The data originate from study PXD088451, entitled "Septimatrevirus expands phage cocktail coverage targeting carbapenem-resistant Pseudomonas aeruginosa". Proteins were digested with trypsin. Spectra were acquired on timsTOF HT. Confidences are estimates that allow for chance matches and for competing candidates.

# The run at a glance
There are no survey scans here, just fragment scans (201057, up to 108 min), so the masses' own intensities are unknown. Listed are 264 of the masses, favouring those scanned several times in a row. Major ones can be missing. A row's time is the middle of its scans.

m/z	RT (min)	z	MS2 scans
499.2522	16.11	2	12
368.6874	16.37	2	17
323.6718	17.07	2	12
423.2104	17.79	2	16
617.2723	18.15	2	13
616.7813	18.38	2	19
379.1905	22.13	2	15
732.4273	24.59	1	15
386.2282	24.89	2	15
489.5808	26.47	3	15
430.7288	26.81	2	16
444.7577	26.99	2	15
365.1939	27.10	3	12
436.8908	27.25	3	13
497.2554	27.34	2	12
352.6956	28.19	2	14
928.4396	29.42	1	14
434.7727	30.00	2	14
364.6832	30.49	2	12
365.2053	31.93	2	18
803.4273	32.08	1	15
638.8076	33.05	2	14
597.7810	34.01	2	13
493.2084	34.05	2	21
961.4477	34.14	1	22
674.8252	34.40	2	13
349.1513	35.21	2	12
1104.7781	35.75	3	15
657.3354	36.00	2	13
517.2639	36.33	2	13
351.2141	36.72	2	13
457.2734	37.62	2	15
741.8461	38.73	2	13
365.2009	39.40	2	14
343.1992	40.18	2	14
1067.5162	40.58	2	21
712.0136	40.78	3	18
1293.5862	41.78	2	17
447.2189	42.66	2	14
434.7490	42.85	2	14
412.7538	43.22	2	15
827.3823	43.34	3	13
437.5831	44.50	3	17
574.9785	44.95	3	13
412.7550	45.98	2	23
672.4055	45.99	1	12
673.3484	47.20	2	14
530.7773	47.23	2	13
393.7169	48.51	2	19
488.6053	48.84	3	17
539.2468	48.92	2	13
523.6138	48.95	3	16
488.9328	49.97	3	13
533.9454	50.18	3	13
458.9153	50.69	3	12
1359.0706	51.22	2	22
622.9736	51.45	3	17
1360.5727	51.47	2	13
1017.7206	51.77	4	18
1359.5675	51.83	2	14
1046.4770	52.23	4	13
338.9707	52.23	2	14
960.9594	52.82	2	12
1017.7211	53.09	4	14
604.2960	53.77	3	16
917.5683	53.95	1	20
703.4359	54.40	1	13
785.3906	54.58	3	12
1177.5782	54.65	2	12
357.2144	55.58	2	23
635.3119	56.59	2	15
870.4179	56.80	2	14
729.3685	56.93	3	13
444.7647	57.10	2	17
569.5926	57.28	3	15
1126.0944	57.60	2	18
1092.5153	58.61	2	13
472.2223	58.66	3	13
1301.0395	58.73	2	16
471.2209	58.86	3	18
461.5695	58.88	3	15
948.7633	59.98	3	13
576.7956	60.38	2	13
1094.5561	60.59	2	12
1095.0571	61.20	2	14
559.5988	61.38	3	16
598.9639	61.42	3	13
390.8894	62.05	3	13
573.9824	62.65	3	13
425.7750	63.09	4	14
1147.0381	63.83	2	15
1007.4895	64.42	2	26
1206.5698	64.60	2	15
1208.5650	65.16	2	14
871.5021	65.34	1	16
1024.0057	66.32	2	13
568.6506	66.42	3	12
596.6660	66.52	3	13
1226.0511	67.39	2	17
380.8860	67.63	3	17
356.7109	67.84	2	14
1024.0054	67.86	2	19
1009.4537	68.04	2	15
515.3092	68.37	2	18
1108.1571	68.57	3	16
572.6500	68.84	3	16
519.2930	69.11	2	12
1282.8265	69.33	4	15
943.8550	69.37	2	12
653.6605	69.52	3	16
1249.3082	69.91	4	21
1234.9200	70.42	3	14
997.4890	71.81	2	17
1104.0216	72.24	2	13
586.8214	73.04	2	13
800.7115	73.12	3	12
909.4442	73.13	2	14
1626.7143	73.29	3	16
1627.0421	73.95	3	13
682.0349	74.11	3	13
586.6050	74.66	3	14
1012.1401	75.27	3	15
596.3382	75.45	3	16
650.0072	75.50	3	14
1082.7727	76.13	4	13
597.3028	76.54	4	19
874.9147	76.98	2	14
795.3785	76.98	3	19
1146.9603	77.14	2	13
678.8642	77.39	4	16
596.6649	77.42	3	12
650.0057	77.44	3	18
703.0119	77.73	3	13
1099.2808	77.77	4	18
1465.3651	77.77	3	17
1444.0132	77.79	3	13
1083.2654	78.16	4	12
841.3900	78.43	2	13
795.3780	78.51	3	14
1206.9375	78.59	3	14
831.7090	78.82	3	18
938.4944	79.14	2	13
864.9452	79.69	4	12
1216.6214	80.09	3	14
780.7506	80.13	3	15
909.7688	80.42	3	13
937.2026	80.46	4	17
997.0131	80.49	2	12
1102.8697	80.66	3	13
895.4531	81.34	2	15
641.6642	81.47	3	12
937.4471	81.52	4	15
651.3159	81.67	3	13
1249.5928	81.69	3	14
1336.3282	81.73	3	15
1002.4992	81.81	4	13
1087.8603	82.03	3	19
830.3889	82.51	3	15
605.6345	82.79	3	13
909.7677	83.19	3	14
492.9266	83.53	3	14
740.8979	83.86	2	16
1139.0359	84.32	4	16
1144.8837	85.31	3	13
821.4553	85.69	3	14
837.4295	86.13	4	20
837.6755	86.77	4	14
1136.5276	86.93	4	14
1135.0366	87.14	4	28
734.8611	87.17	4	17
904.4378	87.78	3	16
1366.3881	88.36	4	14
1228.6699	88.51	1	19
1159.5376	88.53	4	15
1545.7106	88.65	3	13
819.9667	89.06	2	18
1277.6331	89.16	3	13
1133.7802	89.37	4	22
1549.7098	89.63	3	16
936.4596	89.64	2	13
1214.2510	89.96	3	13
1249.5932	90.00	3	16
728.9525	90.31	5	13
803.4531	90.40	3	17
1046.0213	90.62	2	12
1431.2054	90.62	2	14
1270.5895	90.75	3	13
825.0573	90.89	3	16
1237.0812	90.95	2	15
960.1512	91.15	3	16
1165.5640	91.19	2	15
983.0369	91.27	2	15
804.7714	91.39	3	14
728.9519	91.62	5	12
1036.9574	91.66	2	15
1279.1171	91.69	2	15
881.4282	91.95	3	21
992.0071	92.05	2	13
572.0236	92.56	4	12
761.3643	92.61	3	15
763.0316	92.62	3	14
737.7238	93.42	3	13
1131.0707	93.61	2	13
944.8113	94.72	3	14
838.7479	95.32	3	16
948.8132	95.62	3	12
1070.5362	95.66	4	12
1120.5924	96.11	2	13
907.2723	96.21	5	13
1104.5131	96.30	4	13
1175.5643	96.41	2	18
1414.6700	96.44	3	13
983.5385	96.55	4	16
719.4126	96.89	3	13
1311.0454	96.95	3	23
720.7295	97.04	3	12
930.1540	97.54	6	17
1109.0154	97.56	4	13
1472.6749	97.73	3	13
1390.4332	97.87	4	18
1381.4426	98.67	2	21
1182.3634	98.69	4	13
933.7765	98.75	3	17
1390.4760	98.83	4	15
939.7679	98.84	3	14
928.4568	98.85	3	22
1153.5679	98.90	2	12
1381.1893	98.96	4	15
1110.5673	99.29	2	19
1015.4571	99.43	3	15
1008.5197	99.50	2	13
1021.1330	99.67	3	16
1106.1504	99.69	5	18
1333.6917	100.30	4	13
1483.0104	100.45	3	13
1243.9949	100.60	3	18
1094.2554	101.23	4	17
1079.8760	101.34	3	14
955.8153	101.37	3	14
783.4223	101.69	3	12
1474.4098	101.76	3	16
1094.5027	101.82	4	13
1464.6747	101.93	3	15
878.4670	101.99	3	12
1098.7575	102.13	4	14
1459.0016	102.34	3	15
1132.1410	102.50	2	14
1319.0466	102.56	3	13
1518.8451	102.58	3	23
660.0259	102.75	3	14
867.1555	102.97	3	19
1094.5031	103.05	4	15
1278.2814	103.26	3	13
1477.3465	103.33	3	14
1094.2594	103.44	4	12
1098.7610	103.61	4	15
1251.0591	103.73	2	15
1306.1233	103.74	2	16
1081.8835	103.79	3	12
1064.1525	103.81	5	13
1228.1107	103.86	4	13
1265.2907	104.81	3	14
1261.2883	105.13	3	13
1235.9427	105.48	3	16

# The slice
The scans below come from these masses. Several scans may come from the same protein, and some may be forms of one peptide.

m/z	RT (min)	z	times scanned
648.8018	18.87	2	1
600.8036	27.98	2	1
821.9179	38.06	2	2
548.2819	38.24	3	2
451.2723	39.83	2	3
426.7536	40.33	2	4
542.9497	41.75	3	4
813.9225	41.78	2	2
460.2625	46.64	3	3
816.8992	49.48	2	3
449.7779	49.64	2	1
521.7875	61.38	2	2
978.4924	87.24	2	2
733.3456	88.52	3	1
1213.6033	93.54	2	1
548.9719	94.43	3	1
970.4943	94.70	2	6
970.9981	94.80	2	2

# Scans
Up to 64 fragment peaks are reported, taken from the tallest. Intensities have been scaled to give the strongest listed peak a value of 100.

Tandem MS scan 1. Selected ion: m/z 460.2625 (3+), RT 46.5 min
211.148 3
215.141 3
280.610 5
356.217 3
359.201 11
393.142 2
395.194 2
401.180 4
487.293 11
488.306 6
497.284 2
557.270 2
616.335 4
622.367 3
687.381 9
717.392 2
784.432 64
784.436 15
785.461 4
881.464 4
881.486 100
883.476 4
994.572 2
Peptide: AAIELPPAEKPSR [near certain]
Fragment ions:
y3 359.201
y4 487.293
y5 616.335
y6 687.381
y7 784.432
y8 881.486
y9 994.572
internal IEL 356.217
internal PPAE 395.194

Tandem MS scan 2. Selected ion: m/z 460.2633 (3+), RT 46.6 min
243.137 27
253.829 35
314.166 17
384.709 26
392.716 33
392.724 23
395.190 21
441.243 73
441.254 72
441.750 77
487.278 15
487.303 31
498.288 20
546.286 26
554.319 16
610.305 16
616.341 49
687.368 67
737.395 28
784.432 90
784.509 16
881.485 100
Same precursor as scan 1 and at about the same time. Recurring here: scan 1's y4, y5, y6, y7 and y8.
Peptide: AAIELPPAEKPSR [very likely]
Fragment ions:
y4 487.303
y5 616.341
y6 687.368
y7 784.432
y7++ 392.716
y8 881.485
y8++ 441.243
b5 498.288
internal PPAE 395.190

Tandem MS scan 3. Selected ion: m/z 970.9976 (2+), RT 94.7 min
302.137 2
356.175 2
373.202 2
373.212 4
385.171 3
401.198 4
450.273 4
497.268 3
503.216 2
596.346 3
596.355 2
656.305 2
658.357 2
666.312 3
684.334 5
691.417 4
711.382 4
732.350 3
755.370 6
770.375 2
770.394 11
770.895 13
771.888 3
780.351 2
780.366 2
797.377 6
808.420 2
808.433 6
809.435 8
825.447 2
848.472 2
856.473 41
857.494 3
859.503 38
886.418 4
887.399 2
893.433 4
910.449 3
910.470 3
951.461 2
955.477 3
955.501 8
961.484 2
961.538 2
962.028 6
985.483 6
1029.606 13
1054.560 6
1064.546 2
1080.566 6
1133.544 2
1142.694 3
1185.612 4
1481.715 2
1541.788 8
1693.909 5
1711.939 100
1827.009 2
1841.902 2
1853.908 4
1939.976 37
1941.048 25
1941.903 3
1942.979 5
Peptide: VSDVPWAMVFPN[Deamidated]GGPLPR at M+1 [toss-up]
Fragment ions:
y6 596.355
y7 711.382
y8 808.433
y9 955.501
y10 1054.560
y11 1185.612
y14++ 770.394
b3 302.137
b4 401.198
b6 684.334
b7 755.370
b8 886.418
b9 985.483
a4 373.212
parent-H2O++ 961.484
parent 1939.976
y14++ isotope 770.895
y8 isotope 809.435

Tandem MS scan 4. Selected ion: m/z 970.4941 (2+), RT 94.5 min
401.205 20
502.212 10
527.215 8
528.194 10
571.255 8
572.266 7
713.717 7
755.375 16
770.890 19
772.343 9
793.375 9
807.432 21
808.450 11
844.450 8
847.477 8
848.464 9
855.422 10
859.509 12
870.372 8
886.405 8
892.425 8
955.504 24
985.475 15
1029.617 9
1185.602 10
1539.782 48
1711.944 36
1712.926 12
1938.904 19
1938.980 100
Peptide: VSDVPWAMVFPN[Deamidated]GGPLPR [toss-up]
Fragment ions:
y9 955.504
y11 1185.602
y14 1539.782
b4 401.205
b7 755.375
b8 886.405
b9 985.475

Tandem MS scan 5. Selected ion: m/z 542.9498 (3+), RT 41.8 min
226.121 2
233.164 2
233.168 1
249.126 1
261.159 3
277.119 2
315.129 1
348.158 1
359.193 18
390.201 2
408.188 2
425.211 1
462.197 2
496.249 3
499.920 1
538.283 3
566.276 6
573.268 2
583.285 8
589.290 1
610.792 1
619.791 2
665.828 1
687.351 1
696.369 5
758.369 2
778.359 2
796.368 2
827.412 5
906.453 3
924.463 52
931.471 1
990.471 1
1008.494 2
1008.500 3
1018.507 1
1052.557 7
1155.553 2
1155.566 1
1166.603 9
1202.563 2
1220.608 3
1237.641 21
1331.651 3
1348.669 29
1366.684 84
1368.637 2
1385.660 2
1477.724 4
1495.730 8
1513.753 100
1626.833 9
Peptide: IFEANKPMLSHPDK [near certain]
Fragment ions:
y3 359.193
y4 496.249
y5 583.285
y6 696.369
y7 827.412
y8 924.463
y9 1052.557
y10 1166.603
y11 1237.641
y12 1366.684
y13 1513.753
b2 261.159
b3 390.201
b8 931.471
y8-H2O 906.453
y11-NH3 1220.608
y13-H2O 1495.730
b12-NH3 1348.669
a2 233.164
parent 1626.833
internal FE-CO 249.126
internal FE 277.119
internal EAN 315.129
internal FEA 348.158
internal FEAN 462.197
internal PMLSH 566.276

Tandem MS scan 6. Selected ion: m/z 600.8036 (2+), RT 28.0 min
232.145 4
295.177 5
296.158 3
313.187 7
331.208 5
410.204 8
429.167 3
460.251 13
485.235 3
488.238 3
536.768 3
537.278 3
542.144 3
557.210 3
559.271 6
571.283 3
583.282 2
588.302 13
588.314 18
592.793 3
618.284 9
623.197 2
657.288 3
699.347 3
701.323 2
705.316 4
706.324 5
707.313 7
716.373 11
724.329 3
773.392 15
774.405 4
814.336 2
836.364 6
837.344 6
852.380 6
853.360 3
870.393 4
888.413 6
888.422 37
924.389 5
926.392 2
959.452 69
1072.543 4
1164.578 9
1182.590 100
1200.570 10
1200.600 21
Peptide: QLAN[Deamidated]GQQEVGR [near certain]
Fragment ions:
y2 232.145
y3 331.208
y4 460.251
y5 588.314
y6 716.373
y7 773.392
y8 888.413
y9 959.452
y10 1072.543
y10++ 536.768
b3 313.187
b5 485.235
b8 870.393
y5-NH3 571.283
y6-NH3 699.347
b3-H2O 295.177
b3-NH3 296.158
b4-H2O 410.204
b7-NH3 724.329
b8-H2O 852.380
b8-NH3 853.360
parent 1200.600

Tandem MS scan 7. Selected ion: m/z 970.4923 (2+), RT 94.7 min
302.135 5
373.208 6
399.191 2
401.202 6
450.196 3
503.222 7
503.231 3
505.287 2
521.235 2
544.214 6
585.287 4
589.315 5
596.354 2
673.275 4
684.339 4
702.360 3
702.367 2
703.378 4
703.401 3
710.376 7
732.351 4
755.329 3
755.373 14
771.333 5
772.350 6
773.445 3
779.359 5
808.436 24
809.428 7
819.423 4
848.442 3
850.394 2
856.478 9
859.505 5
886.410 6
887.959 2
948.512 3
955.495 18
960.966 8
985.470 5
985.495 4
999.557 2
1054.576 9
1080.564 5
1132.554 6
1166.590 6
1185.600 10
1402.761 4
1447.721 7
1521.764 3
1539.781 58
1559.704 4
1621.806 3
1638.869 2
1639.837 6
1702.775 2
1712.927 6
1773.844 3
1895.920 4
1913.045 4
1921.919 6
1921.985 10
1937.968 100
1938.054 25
Peptide: VSDVPWAMVFPN[Deamidated]GGPLPR [very likely]
Fragment ions:
y6 596.354
y8 808.436
y9 955.495
y10 1054.576
y11 1185.600
y14 1539.781
y15 1638.869
b3 302.135
b4 401.202
b6 684.339
b7 755.373
b8 886.410
b9 985.470
b10 1132.554
y15-NH3 1621.806
a4 373.208
internal SDVP 399.191
internal PWAMV 585.287
internal PWAMVF 732.351

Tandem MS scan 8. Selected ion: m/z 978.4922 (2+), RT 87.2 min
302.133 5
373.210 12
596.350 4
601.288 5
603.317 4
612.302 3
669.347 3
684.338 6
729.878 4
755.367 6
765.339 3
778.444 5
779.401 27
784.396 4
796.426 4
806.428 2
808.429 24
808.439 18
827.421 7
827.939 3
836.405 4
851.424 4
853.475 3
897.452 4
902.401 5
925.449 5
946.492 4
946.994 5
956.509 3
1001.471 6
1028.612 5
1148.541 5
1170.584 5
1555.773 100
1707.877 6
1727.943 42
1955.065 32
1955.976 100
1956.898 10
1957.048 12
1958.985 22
Against scan 7, this peptide measures about 16.00 Da heavier. Recurring here: that scan's b3, b6, b7, y6 and y8. Shifted by that mass: that scan's b8 to 902.401, b9 to 1001.471, b10 to 1148.541, y14 to 1555.773.
Peptide: VSDVPWAM[Oxidation]VFPN[Deamidated]GGPLPR [very likely]
Fragment ions:
y6 596.350
y8 808.429
y14 1555.773
b3 302.133
b6 684.338
b7 755.367
b8 902.401
b9 1001.471
b10 1148.541
parent-CH4SO++ 946.492
parent 1955.976
parent-CH4SO++ isotope 946.994

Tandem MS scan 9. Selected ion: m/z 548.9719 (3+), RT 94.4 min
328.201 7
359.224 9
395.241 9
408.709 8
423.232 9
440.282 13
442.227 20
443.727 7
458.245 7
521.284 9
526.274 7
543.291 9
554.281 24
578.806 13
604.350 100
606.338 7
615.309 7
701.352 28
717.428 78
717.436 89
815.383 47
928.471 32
Peptide: VSHVMFNIINVIMK [very likely]
Fragment ions:
y5 604.350
y6 717.436
y6++ 359.224
b4 423.232
b5 554.281
b6 701.352
b7 815.383
b8 928.471
b9++ 521.284
a4 395.241
parent-NH3+++ 543.291
internal NVIM 458.245

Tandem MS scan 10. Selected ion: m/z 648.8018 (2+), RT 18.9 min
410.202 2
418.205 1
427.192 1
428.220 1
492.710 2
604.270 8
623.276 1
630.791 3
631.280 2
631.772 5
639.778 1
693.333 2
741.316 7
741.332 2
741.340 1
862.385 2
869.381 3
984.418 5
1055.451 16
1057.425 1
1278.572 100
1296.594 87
Peptide: QIADQHGENER [near certain]
Fragment ions:
y3 418.205
y5 604.270
y6 741.332
y7 869.381
y8 984.418
y8++ 492.710
y9 1055.451
b4 428.220
b6 693.333
b4-H2O 410.202
parent 1296.594

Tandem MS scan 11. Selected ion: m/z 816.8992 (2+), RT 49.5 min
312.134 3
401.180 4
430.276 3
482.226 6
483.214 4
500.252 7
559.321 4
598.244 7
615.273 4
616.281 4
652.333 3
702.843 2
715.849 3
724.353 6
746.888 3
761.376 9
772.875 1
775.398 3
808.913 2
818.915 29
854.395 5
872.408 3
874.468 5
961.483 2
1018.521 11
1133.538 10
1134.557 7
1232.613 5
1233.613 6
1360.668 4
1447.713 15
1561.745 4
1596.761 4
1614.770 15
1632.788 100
Peptide: ANSGAVDGSLSDEAALR [near certain]
Fragment ions:
y4 430.276
y5 559.321
y7 761.376
y8 874.468
y9 961.483
y10 1018.521
y11 1133.538
y12 1232.613
y13++ 652.333
y14 1360.668
y15 1447.713
y15++ 724.353
y16 1561.745
b5 401.180
b6 500.252
b7 615.273
b10 872.408
y15-NH3++ 715.849
y16-NH3++ 772.875
b4-H2O 312.134
b6-NH3 483.214
b7-NH3 598.244
b10-H2O 854.395
parent 1632.788
y12 isotope 1233.613

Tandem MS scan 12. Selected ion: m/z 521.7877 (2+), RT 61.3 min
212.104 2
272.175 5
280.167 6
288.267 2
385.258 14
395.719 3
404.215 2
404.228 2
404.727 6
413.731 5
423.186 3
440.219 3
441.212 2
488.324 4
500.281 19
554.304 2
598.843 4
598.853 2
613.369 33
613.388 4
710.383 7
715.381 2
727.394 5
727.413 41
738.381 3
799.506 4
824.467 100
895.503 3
Peptide: FAPNLDIPR [near certain]
Fragment ions:
y2 272.175
y3 385.258
y4 500.281
y5 613.369
y6 727.413
y7 824.467
y8 895.503
y6-NH3 710.383
y7-NH3++ 404.228
internal PN 212.104
internal PNLD 440.219

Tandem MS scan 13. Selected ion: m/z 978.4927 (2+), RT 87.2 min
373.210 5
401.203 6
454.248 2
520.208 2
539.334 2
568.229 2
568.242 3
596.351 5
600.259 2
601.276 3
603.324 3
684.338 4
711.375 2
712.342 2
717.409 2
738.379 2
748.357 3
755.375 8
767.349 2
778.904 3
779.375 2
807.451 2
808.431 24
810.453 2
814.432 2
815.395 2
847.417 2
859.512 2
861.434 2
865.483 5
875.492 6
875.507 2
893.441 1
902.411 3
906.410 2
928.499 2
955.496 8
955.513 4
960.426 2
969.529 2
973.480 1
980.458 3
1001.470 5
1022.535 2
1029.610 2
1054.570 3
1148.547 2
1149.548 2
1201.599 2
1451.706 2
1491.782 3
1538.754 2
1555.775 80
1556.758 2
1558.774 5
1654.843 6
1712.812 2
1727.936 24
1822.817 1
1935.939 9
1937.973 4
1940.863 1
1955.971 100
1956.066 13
The same precursor as scan 8 and at about the same time. The peaks in common include scan 8's b6, b7, b8, b9, b10, y6, y8 and y14.
Peptide: VSDVPWAM[Oxidation]VFPN[Deamidated]GGPLPR [near certain]
Fragment ions:
y5 539.334
y6 596.351
y7 711.375
y8 808.431
y9 955.496
y10 1054.570
y11 1201.599
y14 1555.775
y15 1654.843
b4 401.203
b6 684.338
b7 755.375
b8 902.411
b9 1001.470
b10 1148.547
y14-CH4SO 1491.782
y14-NH3 1538.754
a4 373.210
a9 973.480
parent 1955.971
internal VPWA 454.248
internal PWAM[Oxidation]V 601.276
b10 isotope 1149.548

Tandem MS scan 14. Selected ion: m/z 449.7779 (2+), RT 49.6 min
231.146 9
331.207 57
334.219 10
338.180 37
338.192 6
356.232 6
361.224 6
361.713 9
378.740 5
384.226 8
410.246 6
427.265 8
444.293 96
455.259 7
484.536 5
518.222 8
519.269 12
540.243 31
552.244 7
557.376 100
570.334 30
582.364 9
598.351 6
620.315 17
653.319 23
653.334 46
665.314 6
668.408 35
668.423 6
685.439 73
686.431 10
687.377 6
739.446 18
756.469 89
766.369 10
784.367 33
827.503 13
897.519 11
Peptide: AAAQLLGVR [near certain]
Fragment ions:
y3 331.207
y4 444.293
y5 557.376
y6 685.439
y7 756.469
y7++ 378.740
y8 827.503
b5 455.259
y4-NH3 427.265
y6-NH3 668.408
y7-NH3 739.446
internal AAQL 384.226

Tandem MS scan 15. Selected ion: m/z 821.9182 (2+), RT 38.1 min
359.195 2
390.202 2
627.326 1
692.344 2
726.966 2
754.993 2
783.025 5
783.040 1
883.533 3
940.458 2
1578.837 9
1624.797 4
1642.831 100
Compared with scan 5, this peptide measures about 15.99 Da heavier. Shared peaks include scan 5's b3 and y3. Moved by the same mass: that scan's y8 to 940.458.
Peptide: IFEANKPM[Oxidation]LSHPDK [toss-up]
Fragment ions:
y3 359.195
y8 940.458
y11++ 627.326
b3 390.202
parent 1642.831

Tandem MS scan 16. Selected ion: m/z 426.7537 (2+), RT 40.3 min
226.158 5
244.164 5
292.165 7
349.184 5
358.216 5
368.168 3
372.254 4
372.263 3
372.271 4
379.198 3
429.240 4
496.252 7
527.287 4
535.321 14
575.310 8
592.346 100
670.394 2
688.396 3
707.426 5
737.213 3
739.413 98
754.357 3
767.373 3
Peptide: LFGYKPK [near certain]
Fragment ions:
y2 244.164
y3 372.263
y4 535.321
y5 592.346
y6 739.413
y5-NH3 575.310
internal YK 292.165
internal GYK 349.184
internal FGYK 496.252

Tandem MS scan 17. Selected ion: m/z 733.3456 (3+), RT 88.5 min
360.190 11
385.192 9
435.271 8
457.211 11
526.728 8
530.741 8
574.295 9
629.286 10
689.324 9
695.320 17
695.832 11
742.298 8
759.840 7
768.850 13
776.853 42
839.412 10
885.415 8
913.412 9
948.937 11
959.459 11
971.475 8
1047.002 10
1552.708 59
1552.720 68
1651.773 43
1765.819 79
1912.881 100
Peptide: DAVFNVYESLFSHDVDGQR [near certain]
Fragment ions:
y5 574.295
y6 689.324
y8 913.412
y8++ 457.211
y9++ 530.741
y12++ 695.320
y13 1552.708
y13++ 776.853
y14 1651.773
y15 1765.819
y16 1912.881
b6-NH3 629.286

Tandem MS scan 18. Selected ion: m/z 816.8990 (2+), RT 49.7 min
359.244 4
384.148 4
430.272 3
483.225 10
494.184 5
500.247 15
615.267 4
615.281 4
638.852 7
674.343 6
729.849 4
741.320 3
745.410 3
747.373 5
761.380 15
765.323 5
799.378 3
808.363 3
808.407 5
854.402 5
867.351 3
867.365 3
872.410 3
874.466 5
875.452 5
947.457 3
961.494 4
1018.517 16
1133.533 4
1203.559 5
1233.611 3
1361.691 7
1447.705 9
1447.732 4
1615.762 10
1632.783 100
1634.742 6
The same precursor as scan 11 and at about the same time. The peaks in common include scan 11's b10, y4, y7, y8, y9, y10, y11 and y15.
Peptide: ANSGAVDGSLSDEAALR [near certain]
Fragment ions:
y3 359.244
y4 430.272
y6 674.343
y7 761.380
y8 874.466
y9 961.494
y10 1018.517
y11 1133.533
y15 1447.705
b6 500.247
b7 615.267
b10 872.410
b5-NH3 384.148
b6-NH3 483.225
b9-H2O 741.320
b10-H2O 854.402
parent 1632.783

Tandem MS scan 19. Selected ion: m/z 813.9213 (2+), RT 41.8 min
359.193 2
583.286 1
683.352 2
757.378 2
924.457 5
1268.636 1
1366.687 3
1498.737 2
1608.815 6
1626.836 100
Same neutral mass as scan 5, in a different charge state and at about the same time. Recurring here: that scan's y3, y5, y8 and y12.
Peptide: IFEANKPMLSHPDK [very likely]
Fragment ions:
y3 359.193
y5 583.286
y8 924.457
y12 1366.687
y13++ 757.378
b11 1268.636
b12++ 683.352
parent 1626.836

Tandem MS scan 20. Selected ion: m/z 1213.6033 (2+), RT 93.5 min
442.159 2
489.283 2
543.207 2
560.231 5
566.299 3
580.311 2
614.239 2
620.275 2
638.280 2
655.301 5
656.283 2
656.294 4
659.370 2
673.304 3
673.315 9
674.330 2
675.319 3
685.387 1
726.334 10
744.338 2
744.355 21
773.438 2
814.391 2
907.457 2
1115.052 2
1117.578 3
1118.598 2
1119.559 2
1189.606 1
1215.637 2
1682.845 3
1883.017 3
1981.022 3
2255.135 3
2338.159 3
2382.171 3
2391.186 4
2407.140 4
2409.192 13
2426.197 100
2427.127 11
Peptide: ATDSANIAPSFYAPLNNLANSFK [very likely]
Fragment ions:
y5 566.299
y8 907.457
y10 1117.578
y15 1682.845
y18 1981.022
b6 560.231
b7 673.315
b8 744.355
y22-NH3 2338.159
b6-NH3 543.207
b7-H2O 655.301
b7-NH3 656.294
b8-H2O 726.334
parent 2426.197

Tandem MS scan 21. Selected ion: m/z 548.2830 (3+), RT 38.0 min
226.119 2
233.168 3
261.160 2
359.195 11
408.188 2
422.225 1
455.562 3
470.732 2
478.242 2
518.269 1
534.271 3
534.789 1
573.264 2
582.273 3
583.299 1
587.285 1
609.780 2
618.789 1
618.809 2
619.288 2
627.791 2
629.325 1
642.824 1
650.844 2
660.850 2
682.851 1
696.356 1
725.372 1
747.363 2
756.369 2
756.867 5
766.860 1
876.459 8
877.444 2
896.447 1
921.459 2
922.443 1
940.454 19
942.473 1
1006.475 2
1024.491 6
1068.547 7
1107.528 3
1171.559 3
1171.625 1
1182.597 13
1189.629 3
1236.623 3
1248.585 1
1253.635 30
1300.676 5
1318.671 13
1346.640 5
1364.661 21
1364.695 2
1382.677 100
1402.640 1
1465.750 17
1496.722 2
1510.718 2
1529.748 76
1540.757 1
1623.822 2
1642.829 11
Relative to scan 19, the neutral mass is about 16.00 Da heavier. Recurring here: that scan's y3. Shifted by that mass: scan 19's y8 to 940.454, y12 to 1382.677.
Peptide: IFEANKPM[Oxidation]LSHPDK [near certain]
Fragment ions:
y3 359.195
y8 940.454
y8++ 470.732
y9 1068.547
y10 1182.597
y11 1253.635
y12 1382.677
y13 1529.748
b2 261.160
b11++ 642.824
b13 1496.722
y4-H2O 478.242
y8-CH4SO 876.459
y8-H2O 922.443
y11-CH4SO 1189.629
y11-NH3++ 618.809
y12-CH4SO 1318.671
y13-CH4SO 1465.750
y13-H2O++ 756.369
y13-NH3++ 756.867
b12-NH3 1364.661
a2 233.168
parent 1642.829
internal PM[Oxidation]LSH 582.273

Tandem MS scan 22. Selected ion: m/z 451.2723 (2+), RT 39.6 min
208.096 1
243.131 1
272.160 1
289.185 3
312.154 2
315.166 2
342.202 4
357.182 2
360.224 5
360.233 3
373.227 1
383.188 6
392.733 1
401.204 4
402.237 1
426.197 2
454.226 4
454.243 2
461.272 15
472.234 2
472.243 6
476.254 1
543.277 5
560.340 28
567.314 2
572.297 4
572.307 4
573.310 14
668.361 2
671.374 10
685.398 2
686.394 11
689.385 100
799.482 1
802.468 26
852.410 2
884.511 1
Peptide: VLEVTAAAK [near certain]
Fragment ions:
y3 289.185
y4 360.224
y5 461.272
y6 560.340
y7 689.385
y8 802.468
b3 342.202
y3-NH3 272.160
y7-H2O 671.374
y8-H2O++ 392.733
internal TAAA 315.166
internal EVTA 401.204

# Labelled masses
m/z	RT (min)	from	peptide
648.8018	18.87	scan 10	QIADQHGENER
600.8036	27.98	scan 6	QLAN[Deamidated]GQQEVGR
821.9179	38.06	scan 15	IFEANKPM[Oxidation]LSHPDK (uncertain)
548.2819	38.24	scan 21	IFEANKPM[Oxidation]LSHPDK
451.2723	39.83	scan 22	VLEVTAAAK
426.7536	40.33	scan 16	LFGYKPK
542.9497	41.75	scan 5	IFEANKPMLSHPDK
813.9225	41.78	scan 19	IFEANKPMLSHPDK
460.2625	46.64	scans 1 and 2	AAIELPPAEKPSR
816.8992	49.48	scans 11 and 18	ANSGAVDGSLSDEAALR
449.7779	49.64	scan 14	AAAQLLGVR
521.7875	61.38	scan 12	FAPNLDIPR
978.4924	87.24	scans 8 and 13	VSDVPWAM[Oxidation]VFPN[Deamidated]GGPLPR
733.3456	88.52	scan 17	DAVFNVYESLFSHDVDGQR
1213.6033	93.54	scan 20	ATDSANIAPSFYAPLNNLANSFK
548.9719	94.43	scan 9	VSHVMFNIINVIMK
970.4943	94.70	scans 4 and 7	VSDVPWAMVFPN[Deamidated]GGPLPR
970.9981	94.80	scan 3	VSDVPWAMVFPN[Deamidated]GGPLPR at M+1 (only a guess)